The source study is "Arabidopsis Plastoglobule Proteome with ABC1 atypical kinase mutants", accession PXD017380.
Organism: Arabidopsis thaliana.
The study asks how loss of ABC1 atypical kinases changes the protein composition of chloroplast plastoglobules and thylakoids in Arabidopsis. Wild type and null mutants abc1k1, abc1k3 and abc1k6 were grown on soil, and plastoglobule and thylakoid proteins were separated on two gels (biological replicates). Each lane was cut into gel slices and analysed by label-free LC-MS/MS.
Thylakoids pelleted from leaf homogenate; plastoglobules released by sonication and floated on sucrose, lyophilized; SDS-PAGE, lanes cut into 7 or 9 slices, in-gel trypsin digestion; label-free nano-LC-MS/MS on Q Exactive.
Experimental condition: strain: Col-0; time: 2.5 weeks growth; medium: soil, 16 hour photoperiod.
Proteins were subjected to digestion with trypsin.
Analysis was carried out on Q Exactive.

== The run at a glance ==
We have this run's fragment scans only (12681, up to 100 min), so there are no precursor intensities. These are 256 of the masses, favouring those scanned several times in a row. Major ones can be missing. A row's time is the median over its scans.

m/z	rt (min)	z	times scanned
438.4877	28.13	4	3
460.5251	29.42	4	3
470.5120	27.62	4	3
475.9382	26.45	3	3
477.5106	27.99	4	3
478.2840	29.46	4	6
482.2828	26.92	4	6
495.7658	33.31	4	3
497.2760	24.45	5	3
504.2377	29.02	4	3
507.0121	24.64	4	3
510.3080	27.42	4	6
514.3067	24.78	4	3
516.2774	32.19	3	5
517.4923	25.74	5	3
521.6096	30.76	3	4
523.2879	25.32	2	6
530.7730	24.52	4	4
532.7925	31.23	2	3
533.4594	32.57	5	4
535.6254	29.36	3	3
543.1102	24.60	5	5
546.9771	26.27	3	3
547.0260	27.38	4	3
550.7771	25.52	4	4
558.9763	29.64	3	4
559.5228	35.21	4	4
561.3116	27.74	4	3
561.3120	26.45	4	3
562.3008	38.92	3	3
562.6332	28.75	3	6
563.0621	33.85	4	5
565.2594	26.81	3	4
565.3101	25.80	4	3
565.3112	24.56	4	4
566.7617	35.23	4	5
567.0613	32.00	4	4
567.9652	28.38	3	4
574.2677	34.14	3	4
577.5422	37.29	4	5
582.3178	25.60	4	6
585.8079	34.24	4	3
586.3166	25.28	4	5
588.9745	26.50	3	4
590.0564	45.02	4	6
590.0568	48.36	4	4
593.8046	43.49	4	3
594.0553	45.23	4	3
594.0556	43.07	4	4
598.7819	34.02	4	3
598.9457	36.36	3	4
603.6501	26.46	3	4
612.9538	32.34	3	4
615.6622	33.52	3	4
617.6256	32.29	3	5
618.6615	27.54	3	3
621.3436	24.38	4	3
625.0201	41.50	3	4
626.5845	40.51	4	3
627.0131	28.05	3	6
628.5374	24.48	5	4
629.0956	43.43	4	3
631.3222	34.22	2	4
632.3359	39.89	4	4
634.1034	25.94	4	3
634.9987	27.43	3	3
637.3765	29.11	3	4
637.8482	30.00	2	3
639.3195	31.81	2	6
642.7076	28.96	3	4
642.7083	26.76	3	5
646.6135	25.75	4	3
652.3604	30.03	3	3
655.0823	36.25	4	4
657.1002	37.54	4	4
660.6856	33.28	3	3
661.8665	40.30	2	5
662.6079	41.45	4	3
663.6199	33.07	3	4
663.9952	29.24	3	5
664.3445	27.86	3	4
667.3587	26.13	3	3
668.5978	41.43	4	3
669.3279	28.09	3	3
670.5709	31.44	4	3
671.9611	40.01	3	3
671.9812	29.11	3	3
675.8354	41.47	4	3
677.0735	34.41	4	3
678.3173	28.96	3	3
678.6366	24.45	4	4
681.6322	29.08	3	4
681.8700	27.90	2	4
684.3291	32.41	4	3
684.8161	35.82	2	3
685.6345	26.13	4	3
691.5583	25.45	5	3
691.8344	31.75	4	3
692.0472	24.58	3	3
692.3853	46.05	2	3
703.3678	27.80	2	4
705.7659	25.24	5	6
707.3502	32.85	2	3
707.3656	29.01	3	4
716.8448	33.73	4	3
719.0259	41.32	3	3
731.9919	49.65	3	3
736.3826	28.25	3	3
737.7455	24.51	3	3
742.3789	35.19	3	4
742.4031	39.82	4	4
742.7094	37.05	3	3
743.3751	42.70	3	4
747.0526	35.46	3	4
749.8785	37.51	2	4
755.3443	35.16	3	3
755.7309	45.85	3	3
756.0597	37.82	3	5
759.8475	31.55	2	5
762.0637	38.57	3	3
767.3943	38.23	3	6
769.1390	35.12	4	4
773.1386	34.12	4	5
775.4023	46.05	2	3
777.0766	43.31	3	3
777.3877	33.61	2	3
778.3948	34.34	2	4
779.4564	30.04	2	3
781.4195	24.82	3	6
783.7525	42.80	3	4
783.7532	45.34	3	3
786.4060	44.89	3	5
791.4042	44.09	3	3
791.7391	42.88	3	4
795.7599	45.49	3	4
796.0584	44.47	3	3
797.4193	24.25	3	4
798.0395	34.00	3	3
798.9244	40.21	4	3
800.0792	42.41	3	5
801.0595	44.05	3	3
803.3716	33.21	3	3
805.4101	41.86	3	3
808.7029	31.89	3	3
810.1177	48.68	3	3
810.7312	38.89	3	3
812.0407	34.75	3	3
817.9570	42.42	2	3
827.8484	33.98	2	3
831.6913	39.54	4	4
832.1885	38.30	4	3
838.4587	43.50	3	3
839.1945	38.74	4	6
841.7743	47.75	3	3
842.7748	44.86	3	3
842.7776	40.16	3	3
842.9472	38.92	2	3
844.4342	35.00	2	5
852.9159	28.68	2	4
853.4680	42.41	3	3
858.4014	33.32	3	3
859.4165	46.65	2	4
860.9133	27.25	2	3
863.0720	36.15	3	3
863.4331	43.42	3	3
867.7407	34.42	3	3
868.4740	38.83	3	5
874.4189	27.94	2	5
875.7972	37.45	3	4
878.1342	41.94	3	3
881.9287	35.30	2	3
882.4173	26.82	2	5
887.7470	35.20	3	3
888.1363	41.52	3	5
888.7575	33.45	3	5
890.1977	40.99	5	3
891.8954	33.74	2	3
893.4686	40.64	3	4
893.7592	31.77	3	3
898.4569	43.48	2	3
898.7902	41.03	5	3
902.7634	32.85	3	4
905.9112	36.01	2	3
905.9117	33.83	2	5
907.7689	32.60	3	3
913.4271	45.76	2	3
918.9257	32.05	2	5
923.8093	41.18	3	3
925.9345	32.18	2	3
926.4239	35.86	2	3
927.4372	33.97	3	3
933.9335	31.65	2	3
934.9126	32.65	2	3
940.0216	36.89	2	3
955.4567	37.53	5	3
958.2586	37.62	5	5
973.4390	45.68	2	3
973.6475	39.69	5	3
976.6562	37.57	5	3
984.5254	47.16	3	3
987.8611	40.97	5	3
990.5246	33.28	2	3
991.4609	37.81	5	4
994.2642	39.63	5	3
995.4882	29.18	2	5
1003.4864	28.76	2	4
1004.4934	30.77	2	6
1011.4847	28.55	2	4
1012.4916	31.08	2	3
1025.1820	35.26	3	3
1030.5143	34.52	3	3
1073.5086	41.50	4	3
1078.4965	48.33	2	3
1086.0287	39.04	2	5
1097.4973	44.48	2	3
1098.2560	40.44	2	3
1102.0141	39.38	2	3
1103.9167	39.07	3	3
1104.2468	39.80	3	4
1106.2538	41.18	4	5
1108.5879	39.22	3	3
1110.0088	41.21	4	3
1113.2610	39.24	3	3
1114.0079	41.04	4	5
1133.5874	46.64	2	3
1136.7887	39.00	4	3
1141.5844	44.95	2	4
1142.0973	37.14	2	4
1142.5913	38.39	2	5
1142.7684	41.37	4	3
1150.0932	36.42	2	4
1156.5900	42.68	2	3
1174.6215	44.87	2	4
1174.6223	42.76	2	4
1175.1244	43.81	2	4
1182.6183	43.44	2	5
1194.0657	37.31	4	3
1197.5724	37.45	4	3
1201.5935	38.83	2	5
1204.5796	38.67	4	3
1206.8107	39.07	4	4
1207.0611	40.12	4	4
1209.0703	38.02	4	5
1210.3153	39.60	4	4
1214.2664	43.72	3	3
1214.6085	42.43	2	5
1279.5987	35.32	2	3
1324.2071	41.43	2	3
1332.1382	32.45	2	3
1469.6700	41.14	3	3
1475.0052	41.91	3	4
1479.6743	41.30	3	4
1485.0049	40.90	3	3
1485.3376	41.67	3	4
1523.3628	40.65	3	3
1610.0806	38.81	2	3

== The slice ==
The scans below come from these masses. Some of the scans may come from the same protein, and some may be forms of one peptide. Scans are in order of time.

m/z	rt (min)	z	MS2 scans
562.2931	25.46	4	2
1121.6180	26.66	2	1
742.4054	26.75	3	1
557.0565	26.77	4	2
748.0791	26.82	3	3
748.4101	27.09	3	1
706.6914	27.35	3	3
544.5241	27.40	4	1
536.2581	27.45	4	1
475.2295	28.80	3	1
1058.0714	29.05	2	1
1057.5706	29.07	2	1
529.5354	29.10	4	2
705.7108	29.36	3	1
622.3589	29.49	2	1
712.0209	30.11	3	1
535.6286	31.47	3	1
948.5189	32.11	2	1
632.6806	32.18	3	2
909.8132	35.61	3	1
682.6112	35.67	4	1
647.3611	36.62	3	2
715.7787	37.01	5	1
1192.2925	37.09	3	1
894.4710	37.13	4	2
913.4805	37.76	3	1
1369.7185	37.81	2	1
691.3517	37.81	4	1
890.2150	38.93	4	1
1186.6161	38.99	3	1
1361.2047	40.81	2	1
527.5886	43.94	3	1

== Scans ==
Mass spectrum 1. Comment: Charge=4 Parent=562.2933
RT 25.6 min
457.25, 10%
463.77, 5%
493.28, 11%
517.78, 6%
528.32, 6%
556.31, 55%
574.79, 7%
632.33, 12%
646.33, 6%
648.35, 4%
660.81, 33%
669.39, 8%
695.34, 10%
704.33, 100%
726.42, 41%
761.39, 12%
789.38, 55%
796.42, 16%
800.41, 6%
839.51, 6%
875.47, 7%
Interpretation: KAGAEVIGISGDDSASHKAFASK
Est. probability: 90%
Fragment assignments: 457.25 b5 | 463.77 b10++ | 556.31 b6 | 574.79 y11++ | 660.81 y13++ | 669.39 b7 | 704.33 y14++ | 726.42 b8 | 789.38 y16++ | 839.51 b9 | 875.47 y8

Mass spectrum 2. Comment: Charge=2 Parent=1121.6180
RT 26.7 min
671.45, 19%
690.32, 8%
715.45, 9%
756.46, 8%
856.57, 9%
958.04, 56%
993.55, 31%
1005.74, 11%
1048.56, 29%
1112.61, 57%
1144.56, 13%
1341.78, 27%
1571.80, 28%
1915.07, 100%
Interpretation: GQAAPDFTLKDQNGKPVSLKK
Est. probability: 90%
Fragment assignments: 671.45 y6 | 856.57 y8 | 958.04 y17++ | 993.55 y18++ | 1048.56 b20++ | 1112.61 prec-H2O++ | 1144.56 b11 | 1341.78 y12 | 1571.80 b15 | 1915.07 y17

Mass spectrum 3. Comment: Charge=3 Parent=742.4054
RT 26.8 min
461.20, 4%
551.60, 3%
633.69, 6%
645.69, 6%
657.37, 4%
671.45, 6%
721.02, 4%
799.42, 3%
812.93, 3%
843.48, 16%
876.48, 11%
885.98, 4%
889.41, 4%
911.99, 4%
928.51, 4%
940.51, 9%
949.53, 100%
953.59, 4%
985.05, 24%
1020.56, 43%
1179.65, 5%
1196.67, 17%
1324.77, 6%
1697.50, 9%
Interpretation: GQAAPDFTLKDQN(-17.03)GKPVSLKK
Est. probability: 35%
Fragment assignments: 461.20 internal-PDFT | 671.45 y6 | 843.48 y15++ | 940.51 y17-H2O++ | 949.53 y17++ | 953.59 y9 | 985.05 y18++ | 1020.56 y19++ | 1179.65 y11-NH3 | 1196.67 y11 | 1324.77 y12

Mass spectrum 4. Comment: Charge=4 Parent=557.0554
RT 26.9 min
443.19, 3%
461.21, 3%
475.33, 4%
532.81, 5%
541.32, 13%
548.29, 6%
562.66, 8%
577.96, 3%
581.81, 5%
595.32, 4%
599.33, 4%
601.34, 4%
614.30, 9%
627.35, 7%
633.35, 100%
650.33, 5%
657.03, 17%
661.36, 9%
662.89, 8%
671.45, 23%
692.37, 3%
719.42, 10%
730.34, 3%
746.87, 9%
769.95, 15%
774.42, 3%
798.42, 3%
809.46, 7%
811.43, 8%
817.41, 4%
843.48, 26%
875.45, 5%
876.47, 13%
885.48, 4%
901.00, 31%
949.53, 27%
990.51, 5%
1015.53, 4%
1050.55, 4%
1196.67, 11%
Interpretation: GQAAPDFTLKDQN(-17.03)GKPVSLKK
Est. probability: 55%
Other contenders: GQAAPDFTLKDQ(-17.03)NGKPVSLKK [20%]
The fragments leave the site open.
Fragment assignments (top candidate): 461.21 internal-PDFT | 475.33 y4 | 532.81 y10-NH3++ | 541.32 y10++ | 562.66 y15+++ | 633.35 y17+++ | 657.03 y18+++ | 662.89 y12++ | 671.45 y6 | 719.42 y13++ | 769.95 y14++ | 817.41 b16-H2O++ | 843.48 y15++ | 901.00 y16++ | 949.53 y17++ | 1196.67 y11

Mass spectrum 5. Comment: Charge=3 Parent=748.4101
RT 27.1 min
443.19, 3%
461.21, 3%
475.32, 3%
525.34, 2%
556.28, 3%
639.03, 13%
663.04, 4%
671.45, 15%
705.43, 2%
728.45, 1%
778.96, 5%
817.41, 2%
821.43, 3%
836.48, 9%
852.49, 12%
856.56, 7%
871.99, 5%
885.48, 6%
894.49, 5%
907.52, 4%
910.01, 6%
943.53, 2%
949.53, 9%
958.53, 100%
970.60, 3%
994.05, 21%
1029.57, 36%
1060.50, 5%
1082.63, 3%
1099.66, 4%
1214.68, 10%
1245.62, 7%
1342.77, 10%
Compared with scan 2, this peptide measures about 0.99 Da heavier. Shared peaks include that scan's y6 and y8. Shifted by that mass, divided by the ion's charge: scan 2's y12 to 1342.77, y17++ to 958.53, y18++ to 994.05.
Interpretation: GQAAPDFTLKDQN(+0.98)GKPVSLKK
Est. probability: 90%
Other contenders: GQAAPDFTLKDQ(+0.98)NGKPVSLKK [5%]
The fragments leave the site open.
Fragment assignments (top candidate): 461.21 internal-PDFT | 475.32 y4 | 525.34 internal-PVSLK | 663.04 y18+++ | 671.45 y6 | 778.96 y14++ | 852.49 y15++ | 856.56 y8 | 910.01 y16++ | 949.53 y17-H2O++ | 958.53 y17++ | 994.05 y18++ | 1029.57 y19++ | 1082.63 y10-NH3 | 1099.66 y10 | 1214.68 y11 | 1342.77 y12

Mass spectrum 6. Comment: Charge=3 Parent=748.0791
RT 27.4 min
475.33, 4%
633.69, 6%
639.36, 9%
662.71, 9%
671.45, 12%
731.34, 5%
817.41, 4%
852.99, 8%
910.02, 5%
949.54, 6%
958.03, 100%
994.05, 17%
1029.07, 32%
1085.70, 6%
Relative to scan 5, this peptide measures about 0.99 Da lighter. The peaks in common include that scan's y4 and y6. Moved by the same mass, divided by the ion's charge: that scan's y17++ to 958.03, y19++ to 1029.07.
Interpretation: GQAAPDFTLKDQNGKPVSLKK
Est. probability: 60%
Fragment assignments: 475.33 y4 | 671.45 y6 | 949.54 y17-NH3++ | 958.03 y17++ | 1029.07 y19++

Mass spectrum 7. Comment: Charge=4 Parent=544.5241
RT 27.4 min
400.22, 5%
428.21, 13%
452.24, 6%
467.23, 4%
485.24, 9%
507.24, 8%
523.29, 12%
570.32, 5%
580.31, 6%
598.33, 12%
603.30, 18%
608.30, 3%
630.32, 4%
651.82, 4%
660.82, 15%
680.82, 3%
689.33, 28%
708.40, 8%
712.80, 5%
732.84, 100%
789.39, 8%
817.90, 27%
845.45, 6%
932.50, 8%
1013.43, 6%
Interpretation: AGAEVIGISGDDSASHK(+57.02)AFASK
Est. probability: 55%
Other contenders: AGAEVIGISGDDSASH(+57.02)KAFASK [15%]
The fragments leave the site open.
Fragment assignments (top candidate): 400.22 a5 | 428.21 b5 | 452.24 y4 | 523.29 y5 | 580.31 b7-H2O | 598.33 b7 | 603.30 y11++ | 660.82 y12++ | 689.33 y13++ | 708.40 y6 | 732.84 y14++ | 789.39 y15++ | 817.90 y16++ | 845.45 y7 | 932.50 y8

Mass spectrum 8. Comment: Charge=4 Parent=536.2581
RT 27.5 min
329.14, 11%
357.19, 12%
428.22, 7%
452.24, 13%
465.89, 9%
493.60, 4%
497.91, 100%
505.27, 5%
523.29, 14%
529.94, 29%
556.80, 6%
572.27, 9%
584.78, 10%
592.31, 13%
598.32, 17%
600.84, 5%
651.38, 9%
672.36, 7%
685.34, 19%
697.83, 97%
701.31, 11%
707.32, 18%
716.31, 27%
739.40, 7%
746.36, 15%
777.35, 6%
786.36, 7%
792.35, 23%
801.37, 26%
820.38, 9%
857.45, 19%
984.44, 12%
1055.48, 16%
Interpretation: AGAEVIGISGDDSASHKAFASK, carrying an aluminium ion in place of three protons (+23.958 Da) at an undetermined site
Est. probability: 40%
Fragment assignments: 452.24 y4 | 505.27 y5-H2O | 523.29 y5 | 572.27 y17+++ | 598.32 b7 | 651.38 y6 | 716.31 y14++ | 792.35 y16-H2O++ | 801.37 y16++ | 857.45 y8-H2O

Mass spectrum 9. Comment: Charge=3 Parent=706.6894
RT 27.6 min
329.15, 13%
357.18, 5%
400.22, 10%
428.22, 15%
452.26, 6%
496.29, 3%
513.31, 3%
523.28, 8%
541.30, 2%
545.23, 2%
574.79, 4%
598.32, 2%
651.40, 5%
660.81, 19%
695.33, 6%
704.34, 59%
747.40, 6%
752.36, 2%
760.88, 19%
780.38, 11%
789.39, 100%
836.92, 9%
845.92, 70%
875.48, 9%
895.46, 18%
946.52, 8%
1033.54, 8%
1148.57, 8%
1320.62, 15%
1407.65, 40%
Compared with scan 1, this peptide measures about 128.10 Da lighter. Recurring here: scan 1's y8, y11++, y13++, y14++ and y16++. Shifted by that mass: scan 1's b5 to 329.15 (b4 here), b6 to 428.22 (b5 here), b7 to 541.30 (b6 here), b8 to 598.32 (b7 here).
Interpretation: AGAEVIGISGDDSASHKAFASK
Est. probability: 99%
Fragment assignments: 329.15 b4 | 357.18 internal-GAEV | 428.22 b5 | 452.26 y4 | 513.31 a6 | 523.28 y5 | 541.30 b6 | 574.79 y11++ | 598.32 b7 | 660.81 y13++ | 695.33 y14-H2O++ | 704.34 y14++ | 752.36 y15-NH3++ | 760.88 y15++ | 780.38 y16-H2O++ | 789.39 y16++ | 836.92 y17-H2O++ | 845.92 y17++ | 875.48 y8 | 895.46 y18++ | 946.52 y9 | 1033.54 y10 | 1148.57 y11 | 1320.62 y13 | 1407.65 y14

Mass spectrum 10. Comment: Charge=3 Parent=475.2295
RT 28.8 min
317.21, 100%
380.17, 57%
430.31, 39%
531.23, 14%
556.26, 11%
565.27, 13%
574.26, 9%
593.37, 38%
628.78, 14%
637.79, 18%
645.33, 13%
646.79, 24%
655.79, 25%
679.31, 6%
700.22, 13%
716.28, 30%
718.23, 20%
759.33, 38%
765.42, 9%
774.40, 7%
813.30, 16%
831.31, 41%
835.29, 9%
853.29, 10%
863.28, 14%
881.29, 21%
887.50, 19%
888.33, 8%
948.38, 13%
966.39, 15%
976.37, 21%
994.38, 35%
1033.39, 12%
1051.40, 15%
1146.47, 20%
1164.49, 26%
Interpretation: unassigned

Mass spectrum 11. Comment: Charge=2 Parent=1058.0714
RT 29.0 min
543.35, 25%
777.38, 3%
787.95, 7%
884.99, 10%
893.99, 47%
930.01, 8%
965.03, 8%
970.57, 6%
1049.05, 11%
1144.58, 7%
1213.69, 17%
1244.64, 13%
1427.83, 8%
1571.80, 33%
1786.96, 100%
Interpretation: GQAAPDFTLKDQNGKPVSLK with an M+1 precursor
Est. probability: 90%
Fragment assignments: 543.35 y5 | 777.38 b15-H2O++ | 787.95 y14++ | 884.99 y16-H2O++ | 893.99 y16++ | 965.03 y18++ | 970.57 y9 | 1049.05 prec-NH3++ | 1144.58 b11 | 1213.69 y11 | 1427.83 y13 | 1571.80 b15 | 1786.96 y16

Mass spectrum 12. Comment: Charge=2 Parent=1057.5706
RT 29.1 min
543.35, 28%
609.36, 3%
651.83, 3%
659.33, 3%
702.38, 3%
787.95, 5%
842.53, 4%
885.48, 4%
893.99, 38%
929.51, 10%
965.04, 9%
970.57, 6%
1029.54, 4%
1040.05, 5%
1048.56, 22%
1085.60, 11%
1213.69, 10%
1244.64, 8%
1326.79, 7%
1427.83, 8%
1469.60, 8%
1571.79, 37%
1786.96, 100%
Compared with scan 2, the neutral mass is about 128.09 Da lighter. The peaks in common include scan 2's b15. Moved by the same mass, divided by the ion's charge: that scan's y6 to 543.35 (y5 here), y12 to 1213.69 (y11 here), y17 to 1786.96 (y16 here), y17++ to 893.99 (y16++ here), y18++ to 929.51 (y17++ here).
Interpretation: GQAAPDFTLKDQNGKPVSLK
Est. probability: 99%
Fragment assignments: 543.35 y5 | 702.38 internal-PDFTLK | 787.95 y14++ | 842.53 y8 | 885.48 y16-NH3++ | 893.99 y16++ | 929.51 y17++ | 965.04 y18++ | 970.57 y9 | 1029.54 b10 | 1048.56 prec-H2O++ | 1085.60 y10 | 1213.69 y11 | 1326.79 y12 | 1427.83 y13 | 1571.79 b15 | 1786.96 y16

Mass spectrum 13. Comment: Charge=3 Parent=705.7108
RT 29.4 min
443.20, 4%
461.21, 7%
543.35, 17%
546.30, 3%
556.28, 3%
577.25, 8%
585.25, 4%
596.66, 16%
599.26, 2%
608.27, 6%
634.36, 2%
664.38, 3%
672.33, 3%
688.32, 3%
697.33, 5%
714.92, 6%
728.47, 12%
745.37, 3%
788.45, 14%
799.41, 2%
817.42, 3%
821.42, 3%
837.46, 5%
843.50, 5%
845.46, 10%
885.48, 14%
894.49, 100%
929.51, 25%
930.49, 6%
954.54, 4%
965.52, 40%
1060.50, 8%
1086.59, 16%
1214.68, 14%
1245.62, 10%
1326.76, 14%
Compared with scan 12, this peptide measures about 0.98 Da heavier. Recurring here: scan 12's y5. Shifted by that mass, divided by the ion's charge: scan 12's y8 to 843.50, y10 to 1086.59, y11 to 1214.68, y14++ to 788.45, y16++ to 894.49.
Interpretation: GQAAPDFTLKDQN(+0.98)GKPVSLK
Est. probability: 99%
Fragment assignments: 461.21 internal-PDFT | 543.35 y5 | 664.38 y12++ | 714.92 y13++ | 728.47 y7 | 788.45 y14++ | 837.46 y15-NH3++ | 843.50 y8 | 885.48 y16-H2O++ | 894.49 y16++ | 954.54 y9-NH3 | 965.52 y18++ | 1086.59 y10 | 1214.68 y11

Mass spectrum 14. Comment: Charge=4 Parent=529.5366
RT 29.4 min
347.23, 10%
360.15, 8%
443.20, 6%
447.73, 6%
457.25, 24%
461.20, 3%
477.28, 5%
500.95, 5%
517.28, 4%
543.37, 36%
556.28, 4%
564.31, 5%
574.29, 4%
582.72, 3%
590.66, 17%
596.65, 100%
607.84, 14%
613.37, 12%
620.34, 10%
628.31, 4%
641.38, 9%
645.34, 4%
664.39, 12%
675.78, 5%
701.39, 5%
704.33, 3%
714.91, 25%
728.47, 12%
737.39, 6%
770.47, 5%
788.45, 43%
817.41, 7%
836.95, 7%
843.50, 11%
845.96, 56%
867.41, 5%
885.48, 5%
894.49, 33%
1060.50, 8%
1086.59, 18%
The same neutral mass as scan 13, at another charge and at about the same time. Shared peaks include that scan's y7, y8, y10, y12++, y13++, y14++ and y16++.
Interpretation: GQAAPDFTLKDQN(+0.98)GKPVSLK
Est. probability: 98%
Fragment assignments: 347.23 y3 | 360.15 internal-PDF | 461.20 internal-PDFT | 477.28 y9-H2O++ | 564.31 y15+++ | 574.29 internal-PDFTL | 596.65 y16+++ | 607.84 y11++ | 620.34 y17+++ | 628.31 b12-NH3++ | 664.39 y12++ | 714.91 y13++ | 728.47 y7 | 788.45 y14++ | 836.95 y15-H2O++ | 843.50 y8 | 845.96 y15++ | 885.48 y16-H2O++ | 894.49 y16++ | 1086.59 y10

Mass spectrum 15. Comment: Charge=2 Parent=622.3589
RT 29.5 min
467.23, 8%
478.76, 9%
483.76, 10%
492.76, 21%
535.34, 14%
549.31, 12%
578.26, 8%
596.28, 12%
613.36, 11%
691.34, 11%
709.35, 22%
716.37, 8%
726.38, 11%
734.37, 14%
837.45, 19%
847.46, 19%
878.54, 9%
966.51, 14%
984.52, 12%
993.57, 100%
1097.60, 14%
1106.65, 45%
Interpretation: HIDETLKFLK
Est. probability: 99%
Fragment assignments: 483.76 b8-H2O++ | 492.76 b8++ | 549.31 b9++ | 578.26 b5-H2O | 596.28 b5 | 613.36 prec-H2O++ | 691.34 b6-H2O | 709.35 b6 | 837.45 b7 | 878.54 y7 | 966.51 b8-H2O | 984.52 b8 | 993.57 y8 | 1097.60 b9 | 1106.65 y9

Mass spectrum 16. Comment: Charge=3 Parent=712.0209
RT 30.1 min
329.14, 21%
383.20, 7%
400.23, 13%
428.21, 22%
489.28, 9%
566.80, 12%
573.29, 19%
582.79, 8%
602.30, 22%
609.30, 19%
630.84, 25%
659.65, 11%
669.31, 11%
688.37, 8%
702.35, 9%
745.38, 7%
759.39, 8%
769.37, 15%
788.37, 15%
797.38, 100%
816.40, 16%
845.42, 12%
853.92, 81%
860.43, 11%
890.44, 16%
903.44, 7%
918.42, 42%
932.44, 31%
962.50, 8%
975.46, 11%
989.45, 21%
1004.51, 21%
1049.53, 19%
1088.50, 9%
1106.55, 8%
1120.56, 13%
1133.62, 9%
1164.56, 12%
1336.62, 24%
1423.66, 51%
Interpretation: AGAEVIGISGDDSASH(+15.99)KAFASK
Est. probability: 35%
Fragment assignments: 329.14 b4 | 582.79 y11++ | 788.37 y16-H2O++ | 797.38 y16++ | 845.42 y17-NH3++ | 853.92 y17++ | 903.44 y18++ | 962.50 y9 | 1049.53 y10 | 1164.56 y11 | 1336.62 y13 | 1423.66 y14

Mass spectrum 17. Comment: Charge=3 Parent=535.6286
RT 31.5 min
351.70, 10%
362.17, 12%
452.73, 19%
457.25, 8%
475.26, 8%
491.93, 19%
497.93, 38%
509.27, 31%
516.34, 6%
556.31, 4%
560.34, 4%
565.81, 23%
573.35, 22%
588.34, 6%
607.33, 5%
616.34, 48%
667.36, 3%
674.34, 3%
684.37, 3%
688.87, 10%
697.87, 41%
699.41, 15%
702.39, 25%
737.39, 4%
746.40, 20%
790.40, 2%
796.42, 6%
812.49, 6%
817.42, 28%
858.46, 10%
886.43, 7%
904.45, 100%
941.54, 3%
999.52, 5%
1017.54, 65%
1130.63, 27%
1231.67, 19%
Interpretation: LPYTLLSDEGNKVR
Est. probability: 99%
Fragment assignments: 351.70 y6++ | 452.73 y8++ | 475.26 b4 | 497.93 y13+++ | 509.27 y9++ | 560.34 a5 | 565.81 y10++ | 573.35 y5 | 588.34 b5 | 616.34 y11++ | 688.87 y12-H2O++ | 697.87 y12++ | 702.39 y6 | 737.39 y13-H2O++ | 746.40 y13++ | 817.42 y7 | 904.45 y8 | 999.52 y9-H2O | 1017.54 y9 | 1130.63 y10 | 1231.67 y11

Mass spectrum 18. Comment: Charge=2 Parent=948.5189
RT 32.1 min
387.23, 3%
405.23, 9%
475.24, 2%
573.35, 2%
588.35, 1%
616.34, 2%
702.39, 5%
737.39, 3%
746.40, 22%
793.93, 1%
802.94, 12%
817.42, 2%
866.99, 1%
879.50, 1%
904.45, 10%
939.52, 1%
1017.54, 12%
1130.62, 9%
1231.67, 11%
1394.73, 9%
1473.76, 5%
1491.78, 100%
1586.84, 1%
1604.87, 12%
Relative to scan 17, the neutral mass is about 291.16 Da heavier. The peaks in common include scan 17's y6, y7, y8, y9, y10, y11, y11++ and y13++. Moved by the same mass: that scan's b5 to 879.50 (b7 here).
Interpretation: YKLPYTLLSDEGNKVR
Est. probability: 99%
Fragment assignments: 573.35 y5 | 588.35 internal-PYTLL | 616.34 y11++ | 702.39 y6 | 737.39 y13-H2O++ | 746.40 y13++ | 793.93 y14-H2O++ | 802.94 y14++ | 817.42 y7 | 866.99 y15++ | 879.50 b7 | 904.45 y8 | 939.52 prec-H2O++ | 1017.54 y9 | 1130.62 y10 | 1231.67 y11 | 1394.73 y12 | 1473.76 y13-H2O | 1491.78 y13 | 1604.87 y14

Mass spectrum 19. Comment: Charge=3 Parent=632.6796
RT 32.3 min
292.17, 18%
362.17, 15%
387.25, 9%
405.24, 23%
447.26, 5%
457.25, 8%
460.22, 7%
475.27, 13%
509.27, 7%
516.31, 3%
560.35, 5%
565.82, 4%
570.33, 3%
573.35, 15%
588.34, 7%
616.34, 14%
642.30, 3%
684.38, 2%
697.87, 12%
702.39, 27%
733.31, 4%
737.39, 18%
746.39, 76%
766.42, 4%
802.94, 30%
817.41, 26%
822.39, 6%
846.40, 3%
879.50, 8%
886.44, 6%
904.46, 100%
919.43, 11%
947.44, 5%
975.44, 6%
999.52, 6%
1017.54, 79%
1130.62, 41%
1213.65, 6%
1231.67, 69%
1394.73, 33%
Same neutral mass as scan 18, in a different charge state and at about the same time. Shared peaks include scan 18's y8, y9, y10, y11, y11++, y12, y13++ and y14++.
Interpretation: YKLPYTLLSDEGNKVR
Est. probability: 99%
Fragment assignments: 292.17 b2 | 509.27 y9++ | 565.82 y10++ | 573.35 y5 | 588.34 internal-PYTLL | 616.34 y11++ | 684.38 y6-H2O | 697.87 y12++ | 702.39 y6 | 737.39 y13-H2O++ | 746.39 y13++ | 766.42 b6 | 802.94 y14++ | 817.41 y7 | 879.50 b7 | 886.44 y8-H2O | 904.46 y8 | 999.52 y9-H2O | 1017.54 y9 | 1130.62 y10 | 1213.65 y11-H2O | 1231.67 y11 | 1394.73 y12

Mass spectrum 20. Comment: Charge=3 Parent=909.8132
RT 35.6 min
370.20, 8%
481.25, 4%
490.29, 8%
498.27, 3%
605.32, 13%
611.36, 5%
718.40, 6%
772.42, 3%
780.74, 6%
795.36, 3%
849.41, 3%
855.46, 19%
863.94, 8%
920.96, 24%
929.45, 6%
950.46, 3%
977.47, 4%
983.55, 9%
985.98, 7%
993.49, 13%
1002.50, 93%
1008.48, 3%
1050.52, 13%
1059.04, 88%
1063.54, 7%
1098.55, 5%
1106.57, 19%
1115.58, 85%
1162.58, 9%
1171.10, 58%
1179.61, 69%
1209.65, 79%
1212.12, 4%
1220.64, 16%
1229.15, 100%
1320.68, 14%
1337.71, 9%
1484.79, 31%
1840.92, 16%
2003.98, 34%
Interpretation: NGVVQLIYNNQFQPEKHIDETLK
Est. probability: 99%
Fragment assignments: 370.20 b4 | 490.29 y4 | 498.27 b5 | 605.32 y5 | 611.36 b6 | 718.40 y6 | 855.46 y7 | 863.94 y14++ | 920.96 y15++ | 983.55 y8 | 993.49 y16-H2O++ | 1002.50 y16++ | 1050.52 y17-NH3++ | 1059.04 y17++ | 1098.55 b10-NH3 | 1106.57 y18-H2O++ | 1115.58 b10 | 1171.10 y19-NH3++ | 1179.61 y19++ | 1209.65 y10 | 1220.64 y20-NH3++ | 1229.15 y20++ | 1320.68 y11-NH3 | 1337.71 y11 | 1484.79 y12 | 1840.92 y15 | 2003.98 y16

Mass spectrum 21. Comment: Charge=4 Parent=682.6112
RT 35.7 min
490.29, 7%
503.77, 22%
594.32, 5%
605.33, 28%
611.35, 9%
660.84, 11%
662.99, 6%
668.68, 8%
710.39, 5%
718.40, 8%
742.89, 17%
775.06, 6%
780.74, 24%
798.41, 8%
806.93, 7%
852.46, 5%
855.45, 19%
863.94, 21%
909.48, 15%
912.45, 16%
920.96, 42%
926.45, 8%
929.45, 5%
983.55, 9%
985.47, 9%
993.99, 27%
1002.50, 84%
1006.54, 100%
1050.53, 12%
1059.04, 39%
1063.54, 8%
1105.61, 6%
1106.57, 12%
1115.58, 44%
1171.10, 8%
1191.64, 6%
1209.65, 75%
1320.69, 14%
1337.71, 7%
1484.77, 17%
Same neutral mass as scan 20, in a different charge state and at about the same time. Shared peaks include scan 20's y8, y10, y11, y12, y14++, y15++, y16++ and y17++.
Interpretation: NGVVQLIYNNQFQPEKHIDETLK
Est. probability: 99%
Fragment assignments: 490.29 y4 | 594.32 b6-NH3 | 605.33 y10++ | 611.35 b6 | 660.84 y11-NH3++ | 718.40 y6 | 742.89 y12++ | 798.41 y13-NH3++ | 806.93 y13++ | 855.45 y7 | 863.94 y14++ | 912.45 y15-NH3++ | 920.96 y15++ | 983.55 y8 | 993.99 y16-NH3++ | 1002.50 y16++ | 1050.53 y17-NH3++ | 1059.04 y17++ | 1106.57 y18-H2O++ | 1115.58 b10 | 1171.10 y19-NH3++ | 1191.64 y10-H2O | 1209.65 y10 | 1320.69 y11-NH3 | 1337.71 y11 | 1484.77 y12

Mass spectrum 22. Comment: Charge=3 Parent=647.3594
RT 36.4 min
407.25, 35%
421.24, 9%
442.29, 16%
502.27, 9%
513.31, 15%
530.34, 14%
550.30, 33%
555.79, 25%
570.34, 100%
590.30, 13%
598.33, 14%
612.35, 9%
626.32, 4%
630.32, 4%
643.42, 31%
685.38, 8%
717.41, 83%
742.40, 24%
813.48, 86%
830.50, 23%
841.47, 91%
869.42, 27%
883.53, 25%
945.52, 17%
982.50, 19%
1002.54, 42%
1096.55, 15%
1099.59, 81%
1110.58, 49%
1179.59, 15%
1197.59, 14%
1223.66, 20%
Interpretation: VRKDWGVPGDLFGALPGR
Est. probability: 99%
Fragment assignments: 421.24 b7++ | 513.31 y5 | 550.30 y11++ | 555.79 b10++ | 570.34 y6 | 685.38 b5 | 717.41 y7 | 742.40 b6 | 813.48 a7 | 830.50 y8 | 841.47 b7 | 945.52 y9 | 1002.54 y10 | 1099.59 y11 | 1110.58 b10 | 1223.66 b11

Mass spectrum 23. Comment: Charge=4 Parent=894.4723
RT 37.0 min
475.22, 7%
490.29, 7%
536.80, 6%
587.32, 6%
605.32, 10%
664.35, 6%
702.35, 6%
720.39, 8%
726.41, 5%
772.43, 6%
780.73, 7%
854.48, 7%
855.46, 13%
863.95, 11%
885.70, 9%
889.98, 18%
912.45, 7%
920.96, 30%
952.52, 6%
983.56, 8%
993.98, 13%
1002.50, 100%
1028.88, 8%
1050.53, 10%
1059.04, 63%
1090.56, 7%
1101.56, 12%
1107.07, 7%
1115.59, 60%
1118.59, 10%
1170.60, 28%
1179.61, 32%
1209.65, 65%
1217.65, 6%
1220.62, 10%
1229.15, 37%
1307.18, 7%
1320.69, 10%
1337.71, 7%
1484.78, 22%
Relative to scan 20, the neutral mass is about 847.44 Da heavier. Recurring here: that scan's y11, y12, y14++, y15++, y16++, y17++, y19++ and y20++. Moved by the same mass: scan 20's b4 to 1217.65 (b11 here).
Interpretation: QTYVLDKNGVVQLIYNNQFQPEKHIDETLK
Est. probability: 99%
Fragment assignments: 475.22 b4-NH3 | 490.29 y4 | 587.32 b5-H2O | 605.32 b5 | 664.35 b12-H2O++ | 702.35 b6-H2O | 855.46 y7 | 863.95 y14++ | 889.98 prec-H2O++++ | 912.45 y15-NH3++ | 920.96 y15++ | 952.52 y24+++ | 983.56 y8 | 993.98 y16-NH3++ | 1002.50 y16++ | 1050.53 y17-NH3++ | 1059.04 y17++ | 1101.56 b10-NH3 | 1107.07 y18-NH3++ | 1115.59 y18++ | 1118.59 b10 | 1170.60 y19-H2O++ | 1179.61 y19++ | 1209.65 y10 | 1217.65 b11 | 1220.62 y20-NH3++ | 1229.15 y20++ | 1307.18 y22++ | 1320.69 y11-NH3 | 1337.71 y11 | 1484.78 y12

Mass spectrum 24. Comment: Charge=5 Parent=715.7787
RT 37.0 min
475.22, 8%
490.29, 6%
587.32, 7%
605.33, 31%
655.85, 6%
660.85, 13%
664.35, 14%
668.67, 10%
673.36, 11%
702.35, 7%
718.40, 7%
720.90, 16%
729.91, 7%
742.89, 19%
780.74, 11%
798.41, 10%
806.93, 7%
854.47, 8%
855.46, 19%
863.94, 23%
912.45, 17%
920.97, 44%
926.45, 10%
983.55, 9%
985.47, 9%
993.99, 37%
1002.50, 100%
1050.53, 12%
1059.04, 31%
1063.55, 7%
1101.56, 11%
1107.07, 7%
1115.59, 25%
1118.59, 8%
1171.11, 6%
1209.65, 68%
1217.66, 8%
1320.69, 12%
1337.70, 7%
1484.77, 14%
Same neutral mass as scan 23, in a different charge state and at about the same time. Recurring here: that scan's y10, y11, y12, y14++, y15++, y16++, y17++ and y18++.
Interpretation: QTYVLDKNGVVQLIYNNQFQPEKHIDETLK
Est. probability: 99%
Fragment assignments: 475.22 b4-NH3 | 490.29 y4 | 587.32 b5-H2O | 605.33 b5 | 660.85 y11-NH3++ | 664.35 b12-H2O++ | 668.67 y16+++ | 673.36 b12++ | 702.35 b6-H2O | 718.40 y6 | 720.90 b13-H2O++ | 729.91 b13++ | 742.89 y12++ | 798.41 y13-NH3++ | 806.93 y13++ | 855.46 y7 | 863.94 y14++ | 912.45 y15-NH3++ | 920.97 y15++ | 983.55 y8 | 993.99 y16-NH3++ | 1002.50 y16++ | 1050.53 y17-NH3++ | 1059.04 y17++ | 1101.56 b10-NH3 | 1107.07 y18-NH3++ | 1115.59 y18++ | 1118.59 b10 | 1171.11 y19-NH3++ | 1209.65 y10 | 1217.66 b11 | 1320.69 y11-NH3 | 1337.70 y11 | 1484.77 y12

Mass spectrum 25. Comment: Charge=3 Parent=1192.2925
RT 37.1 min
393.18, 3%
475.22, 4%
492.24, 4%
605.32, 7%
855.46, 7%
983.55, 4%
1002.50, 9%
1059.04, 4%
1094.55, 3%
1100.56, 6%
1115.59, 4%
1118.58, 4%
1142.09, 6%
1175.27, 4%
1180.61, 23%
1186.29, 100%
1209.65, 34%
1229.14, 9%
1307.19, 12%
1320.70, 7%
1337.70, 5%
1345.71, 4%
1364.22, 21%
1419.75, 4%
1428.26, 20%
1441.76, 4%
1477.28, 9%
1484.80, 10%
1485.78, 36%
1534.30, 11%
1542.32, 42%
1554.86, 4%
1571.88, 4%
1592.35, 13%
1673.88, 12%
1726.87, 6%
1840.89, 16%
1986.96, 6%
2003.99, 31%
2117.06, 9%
The same neutral mass as scan 24, in a different charge state and at about the same time. The peaks in common include scan 24's y7, y8, y10, y11, y12, y16++, y17++ and y18++.
Interpretation: QTYVLDKNGVVQLIYNNQFQPEKHIDETLK
Est. probability: 99%
Fragment assignments: 393.18 b3 | 475.22 b4-NH3 | 492.24 b4 | 605.32 b5 | 855.46 y7 | 983.55 y8 | 1002.50 y16++ | 1059.04 y17++ | 1100.56 b10-H2O | 1115.59 y18++ | 1118.58 b10 | 1186.29 prec-H2O+++ | 1209.65 y10 | 1229.14 y20++ | 1307.19 y22++ | 1320.70 y11-NH3 | 1337.70 y11 | 1345.71 b12 | 1364.22 y23++ | 1419.75 y24-NH3++ | 1428.26 y24++ | 1441.76 b13-NH3 | 1477.28 b25-NH3++ | 1484.80 y12 | 1485.78 b25++ | 1534.30 b26-H2O++ | 1542.32 y26++ | 1554.86 b14-NH3 | 1571.88 b14 | 1726.87 y14 | 1840.89 y15 | 1986.96 y16-NH3 | 2003.99 y16 | 2117.06 y17

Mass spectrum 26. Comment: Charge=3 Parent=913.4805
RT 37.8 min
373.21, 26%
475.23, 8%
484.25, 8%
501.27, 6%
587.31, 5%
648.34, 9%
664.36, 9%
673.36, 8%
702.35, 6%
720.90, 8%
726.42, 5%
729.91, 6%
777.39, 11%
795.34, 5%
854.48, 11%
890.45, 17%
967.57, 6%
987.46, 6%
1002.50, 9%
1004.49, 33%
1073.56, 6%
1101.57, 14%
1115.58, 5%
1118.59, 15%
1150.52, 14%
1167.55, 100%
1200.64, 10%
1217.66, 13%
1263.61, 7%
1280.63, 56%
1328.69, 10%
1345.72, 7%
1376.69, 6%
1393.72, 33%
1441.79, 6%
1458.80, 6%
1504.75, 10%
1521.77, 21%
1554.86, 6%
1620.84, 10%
Compared with scan 25, this peptide measures about 836.44 Da lighter. The peaks in common include scan 25's b10 and b12. Moved by the same mass: scan 25's y10 to 373.21 (y3 here), y11 to 501.27 (y4 here), y12 to 648.34 (y5 here), y14 to 890.45 (y7 here), y16 to 1167.55 (y9 here).
Interpretation: QTYVLDKNGVVQLIYNNQFQPEK
Est. probability: 90%
Fragment assignments: 373.21 y3 | 475.23 b4-NH3 | 501.27 y4 | 587.31 b5-H2O | 648.34 y5 | 664.36 b12-H2O++ | 673.36 b12++ | 702.35 b6-H2O | 720.90 b13-H2O++ | 729.91 b13++ | 890.45 y7 | 987.46 y8-NH3 | 1002.50 b9-NH3 | 1004.49 y8 | 1101.57 b10-NH3 | 1115.58 y19-NH3++ | 1118.59 b10 | 1150.52 y9-NH3 | 1167.55 y9 | 1200.64 b11-NH3 | 1217.66 b11 | 1263.61 y10-NH3 | 1280.63 y10 | 1328.69 b12-NH3 | 1345.72 b12 | 1376.69 y11-NH3 | 1393.72 y11 | 1441.79 b13-NH3 | 1458.80 b13 | 1504.75 y12-NH3 | 1521.77 y12 | 1554.86 b14-NH3 | 1620.84 y13

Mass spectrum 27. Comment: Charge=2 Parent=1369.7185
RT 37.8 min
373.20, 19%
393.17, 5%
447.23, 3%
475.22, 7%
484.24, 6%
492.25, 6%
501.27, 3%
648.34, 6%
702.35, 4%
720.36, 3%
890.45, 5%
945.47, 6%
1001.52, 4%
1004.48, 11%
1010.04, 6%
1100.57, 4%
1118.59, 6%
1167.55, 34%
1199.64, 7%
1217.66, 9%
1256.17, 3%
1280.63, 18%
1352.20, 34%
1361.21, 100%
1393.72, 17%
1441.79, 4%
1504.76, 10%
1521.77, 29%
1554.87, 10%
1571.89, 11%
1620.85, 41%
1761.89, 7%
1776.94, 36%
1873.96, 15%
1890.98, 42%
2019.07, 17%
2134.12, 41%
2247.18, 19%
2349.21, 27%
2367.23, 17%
The same neutral mass as scan 26, at another charge and at about the same time. Shared peaks include scan 26's y5, y7, y8, y9, y10, y11, y12 and y13.
Interpretation: QTYVLDKNGVVQLIYNNQFQPEK
Est. probability: 99%
Fragment assignments: 393.17 b3 | 475.22 b4-NH3 | 484.24 y4-NH3 | 492.25 b4 | 501.27 y4 | 648.34 y5 | 702.35 b6-H2O | 720.36 b6 | 890.45 y7 | 945.47 b8-NH3 | 1001.52 b9-H2O | 1004.48 y8 | 1010.04 y17++ | 1100.57 b10-H2O | 1118.59 b10 | 1167.55 y9 | 1199.64 b11-H2O | 1217.66 b11 | 1280.63 y10 | 1361.21 prec-NH3++ | 1393.72 y11 | 1441.79 b13-NH3 | 1504.76 y12-NH3 | 1521.77 y12 | 1554.87 b14-NH3 | 1571.89 b14 | 1620.85 y13 | 1776.94 y15 | 1873.96 y16-NH3 | 1890.98 y16 | 2019.07 y17 | 2134.12 y18 | 2247.18 y19 | 2349.21 b20-NH3

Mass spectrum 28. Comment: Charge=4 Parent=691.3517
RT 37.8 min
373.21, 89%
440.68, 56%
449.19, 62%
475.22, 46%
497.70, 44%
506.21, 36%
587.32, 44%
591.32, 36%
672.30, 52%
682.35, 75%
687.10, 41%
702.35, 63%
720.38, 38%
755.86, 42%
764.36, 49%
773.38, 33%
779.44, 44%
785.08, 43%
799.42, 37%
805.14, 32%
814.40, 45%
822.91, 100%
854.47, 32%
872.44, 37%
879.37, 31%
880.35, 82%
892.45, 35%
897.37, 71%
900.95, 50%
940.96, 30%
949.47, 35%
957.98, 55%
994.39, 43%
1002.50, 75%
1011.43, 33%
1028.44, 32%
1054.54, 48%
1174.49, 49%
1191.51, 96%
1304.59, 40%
Interpretation: QTYVLDKNGVVQLIYNNQFQPEK and an aluminium ion in place of three protons (+23.958 Da), position not fixed by the fragments
Est. probability: 40%
Fragment assignments: 449.19 y7-NH3++ | 475.22 b4-NH3 | 506.21 y8-NH3++ | 587.32 b5-H2O | 672.30 y5 | 687.10 prec-NH3++++ | 702.35 b6-H2O | 764.36 y12-H2O++ | 773.38 y12++ | 814.40 y13-NH3++ | 822.91 y13++ | 872.44 y14++ | 897.37 y7-NH3 | 900.95 y15++ | 949.47 y16-NH3++ | 957.98 y16++ | 1002.50 b9-NH3 | 1028.44 y8 | 1191.51 y9 | 1304.59 y10

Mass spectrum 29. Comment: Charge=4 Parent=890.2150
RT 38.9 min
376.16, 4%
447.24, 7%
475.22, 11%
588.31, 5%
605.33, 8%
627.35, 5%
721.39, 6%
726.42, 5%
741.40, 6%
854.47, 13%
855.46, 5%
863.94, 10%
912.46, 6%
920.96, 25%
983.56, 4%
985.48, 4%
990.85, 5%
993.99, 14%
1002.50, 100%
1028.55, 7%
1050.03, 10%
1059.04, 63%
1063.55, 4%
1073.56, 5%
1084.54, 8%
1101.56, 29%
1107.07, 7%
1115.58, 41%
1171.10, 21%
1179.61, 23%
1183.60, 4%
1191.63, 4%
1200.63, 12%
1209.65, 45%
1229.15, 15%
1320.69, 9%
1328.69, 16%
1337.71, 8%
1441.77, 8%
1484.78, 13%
Against scan 25, this peptide measures about 17.02 Da lighter. The peaks in common include scan 25's y7, y8, y10, y11, y12, y17++, y18++ and y20++. Shifted by that mass: that scan's b4 to 475.22, b5 to 588.31, b10 to 1101.56, b12 to 1328.69.
Interpretation: (-17.03)-QTYVLDKNGVVQLIYNNQFQPEKHIDETLK
Est. probability: 99%
Fragment assignments: 475.22 b4 | 588.31 b5 | 721.39 b13++ | 855.46 y7 | 863.94 y14++ | 912.46 y15-NH3++ | 920.96 y15++ | 983.56 y8 | 990.85 y25+++ | 993.99 y16-NH3++ | 1002.50 b9 | 1028.55 y26+++ | 1050.03 y17-H2O++ | 1059.04 y17++ | 1073.56 a10 | 1084.54 b10-NH3 | 1101.56 b10 | 1107.07 y18-NH3++ | 1115.58 y18++ | 1171.10 y19-NH3++ | 1179.61 y19++ | 1183.60 b11-NH3 | 1200.63 b11 | 1209.65 y10 | 1229.15 y20++ | 1320.69 y11-NH3 | 1328.69 b12 | 1337.71 y11 | 1441.77 b13 | 1484.78 y12

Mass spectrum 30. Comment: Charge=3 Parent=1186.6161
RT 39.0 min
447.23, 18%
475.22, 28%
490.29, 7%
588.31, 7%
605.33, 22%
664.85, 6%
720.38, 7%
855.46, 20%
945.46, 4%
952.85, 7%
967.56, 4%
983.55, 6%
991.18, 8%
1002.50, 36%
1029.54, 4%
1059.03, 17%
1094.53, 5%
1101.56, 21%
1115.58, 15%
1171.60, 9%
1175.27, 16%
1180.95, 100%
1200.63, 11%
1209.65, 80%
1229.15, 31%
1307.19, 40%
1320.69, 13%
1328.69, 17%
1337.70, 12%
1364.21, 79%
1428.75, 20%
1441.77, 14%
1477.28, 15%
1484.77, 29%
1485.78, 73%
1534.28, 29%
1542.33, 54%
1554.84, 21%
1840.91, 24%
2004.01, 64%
The same neutral mass as scan 29, in a different charge state and at about the same time. Recurring here: that scan's y7, y8, y10, y11, y12, y17++, y18++ and y20++.
Interpretation: (-17.03)-QTYVLDKNGVVQLIYNNQFQPEKHIDETLK
Est. probability: 99%
Fragment assignments: 447.23 a4 | 475.22 b4 | 490.29 y4 | 588.31 b5 | 605.33 y5 | 664.85 b12++ | 855.46 y7 | 945.46 b8 | 983.55 y8 | 1002.50 b9 | 1059.03 y17++ | 1101.56 b10 | 1115.58 y18++ | 1180.95 prec-NH3+++ | 1200.63 b11 | 1209.65 y10 | 1229.15 y20++ | 1307.19 y22++ | 1320.69 y11-NH3 | 1328.69 b12 | 1337.70 y11 | 1364.21 y23++ | 1441.77 b13 | 1477.28 b25++ | 1484.77 y12 | 1485.78 y25++ | 1542.33 y26++ | 1554.84 b14 | 1840.91 y15 | 2004.01 y16

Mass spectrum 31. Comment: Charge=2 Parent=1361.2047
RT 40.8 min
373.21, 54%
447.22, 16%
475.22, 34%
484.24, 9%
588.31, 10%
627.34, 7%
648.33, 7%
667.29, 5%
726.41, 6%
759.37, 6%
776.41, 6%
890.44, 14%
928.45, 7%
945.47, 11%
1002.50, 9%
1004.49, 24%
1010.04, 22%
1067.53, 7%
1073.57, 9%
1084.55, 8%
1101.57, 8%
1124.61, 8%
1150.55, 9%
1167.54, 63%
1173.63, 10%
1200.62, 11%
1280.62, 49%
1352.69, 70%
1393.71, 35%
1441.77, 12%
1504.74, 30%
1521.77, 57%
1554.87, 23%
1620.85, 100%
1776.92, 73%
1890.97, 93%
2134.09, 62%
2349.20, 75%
Relative to scan 26, this peptide measures about 17.02 Da lighter. The peaks in common include scan 26's y5, y7, y8, y9, y10, y11, y12 and y13. Shifted by that mass: that scan's b10 to 1101.57, b11 to 1200.62, b13 to 1441.77.
Interpretation: (-17.03)-QTYVLDKNGVVQLIYNNQFQPEK
Est. probability: 99%
Fragment assignments: 373.21 y3 | 475.22 b4 | 484.24 y4-NH3 | 588.31 b5 | 648.33 y5 | 759.37 y6-NH3 | 776.41 y6 | 890.44 y7 | 928.45 b8-NH3 | 945.47 b8 | 1002.50 b9 | 1004.49 y8 | 1010.04 y17++ | 1067.53 y18++ | 1073.57 a10 | 1101.57 b10 | 1167.54 y9 | 1173.63 y20++ | 1200.62 b11 | 1280.62 y10 | 1352.69 prec-NH3++ | 1393.71 y11 | 1441.77 b13 | 1504.74 y12-NH3 | 1521.77 y12 | 1554.87 b14 | 1620.85 y13 | 1776.92 y15 | 1890.97 y16 | 2134.09 y18 | 2349.20 b20

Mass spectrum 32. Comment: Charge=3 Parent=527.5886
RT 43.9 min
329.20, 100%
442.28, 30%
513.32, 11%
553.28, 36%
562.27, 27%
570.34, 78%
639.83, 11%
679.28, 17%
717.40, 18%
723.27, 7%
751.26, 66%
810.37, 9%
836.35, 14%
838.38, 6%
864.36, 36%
Relative to scan 22, this peptide measures about 359.31 Da lighter. The peaks in common include scan 22's y5, y6 and y7. Moved by the same mass: scan 22's b10 to 751.26 (b7 here), b11 to 864.36 (b8 here).
Interpretation: DWGVPGDLFGALPGR, carrying an aluminium ion in place of three protons (+23.958 Da) at an undetermined site
Est. probability: 90%
Fragment assignments: 329.20 y3 | 442.28 y4 | 513.32 y5 | 553.28 y11-H2O++ | 562.27 y11++ | 570.34 y6 | 717.40 y7 | 723.27 a7 | 751.26 b7 | 836.35 a8 | 864.36 b8

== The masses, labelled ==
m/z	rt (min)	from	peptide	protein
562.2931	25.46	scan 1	KAGAEVIGISGDDSASHKAFASK	PRXQ
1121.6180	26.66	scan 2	GQAAPDFTLKDQNGKPVSLKK	PRXQ
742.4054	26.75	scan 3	GQAAPDFTLKDQN(-17.03)GKPVSLKK (only a guess)	PRXQ, if the peptide is right
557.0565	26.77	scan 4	GQAAPDFTLKDQN(-17.03)GKPVSLKK (uncertain)	PRXQ, if the peptide is right
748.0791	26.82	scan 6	GQAAPDFTLKDQNGKPVSLKK (uncertain)	PRXQ, if the peptide is right
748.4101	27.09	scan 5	GQAAPDFTLKDQN(+0.98)GKPVSLKK (site uncertain)	PRXQ
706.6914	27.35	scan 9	AGAEVIGISGDDSASHKAFASK	PRXQ
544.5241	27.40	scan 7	AGAEVIGISGDDSASHK(+57.02)AFASK (uncertain)	PRXQ, if the peptide is right
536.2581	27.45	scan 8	AGAEVIGISGDDSASHKAFASK plus an aluminium ion in place of three protons (+23.958 Da), site not determined (only a guess)	PRXQ, if the peptide is right
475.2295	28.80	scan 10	no label	-
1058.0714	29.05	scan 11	GQAAPDFTLKDQNGKPVSLK with an M+1 precursor	PRXQ
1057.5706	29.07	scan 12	GQAAPDFTLKDQNGKPVSLK	PRXQ
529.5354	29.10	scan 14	GQAAPDFTLKDQN(+0.98)GKPVSLK	PRXQ
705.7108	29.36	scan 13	GQAAPDFTLKDQN(+0.98)GKPVSLK	PRXQ
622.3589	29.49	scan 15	HIDETLKFLK	PRXQ
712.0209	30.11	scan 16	AGAEVIGISGDDSASH(+15.99)KAFASK (only a guess)	PRXQ, if the peptide is right
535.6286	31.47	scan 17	LPYTLLSDEGNKVR	PRXQ
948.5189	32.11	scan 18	YKLPYTLLSDEGNKVR	PRXQ
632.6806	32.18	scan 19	YKLPYTLLSDEGNKVR	PRXQ
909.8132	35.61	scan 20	NGVVQLIYNNQFQPEKHIDETLK	PRXQ
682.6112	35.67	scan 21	NGVVQLIYNNQFQPEKHIDETLK	PRXQ
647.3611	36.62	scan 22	VRKDWGVPGDLFGALPGR	PRXQ
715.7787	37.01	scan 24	QTYVLDKNGVVQLIYNNQFQPEKHIDETLK	PRXQ
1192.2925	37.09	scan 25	QTYVLDKNGVVQLIYNNQFQPEKHIDETLK	PRXQ
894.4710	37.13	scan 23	QTYVLDKNGVVQLIYNNQFQPEKHIDETLK	PRXQ
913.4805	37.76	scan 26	QTYVLDKNGVVQLIYNNQFQPEK	PRXQ
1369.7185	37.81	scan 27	QTYVLDKNGVVQLIYNNQFQPEK	PRXQ
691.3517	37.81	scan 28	QTYVLDKNGVVQLIYNNQFQPEK, carrying an aluminium ion in place of three protons (+23.958 Da) at an undetermined site (only a guess)	PRXQ, if the peptide is right
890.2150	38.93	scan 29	(-17.03)-QTYVLDKNGVVQLIYNNQFQPEKHIDETLK	PRXQ
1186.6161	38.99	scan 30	(-17.03)-QTYVLDKNGVVQLIYNNQFQPEKHIDETLK	PRXQ
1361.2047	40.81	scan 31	(-17.03)-QTYVLDKNGVVQLIYNNQFQPEK	PRXQ
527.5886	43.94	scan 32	DWGVPGDLFGALPGR and an aluminium ion in place of three protons (+23.958 Da), position not fixed by the fragments	PRXQ

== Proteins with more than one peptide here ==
- Scans 1, 2, 5, 9, 11, 12, 13, 14, 15, 17, 18, 19, 20, 21, 22, 23, 24, 25, 26, 27, 29, 30, 31 and 32: 12 peptides of Peroxiredoxin Q, chloroplastic (PRXQ, Q9LU86). These scans cover residues 72-92 and 127-214 of its 216 residues. Scans 3, 4, 6, 7, 8, 16 and 28 may belong here too.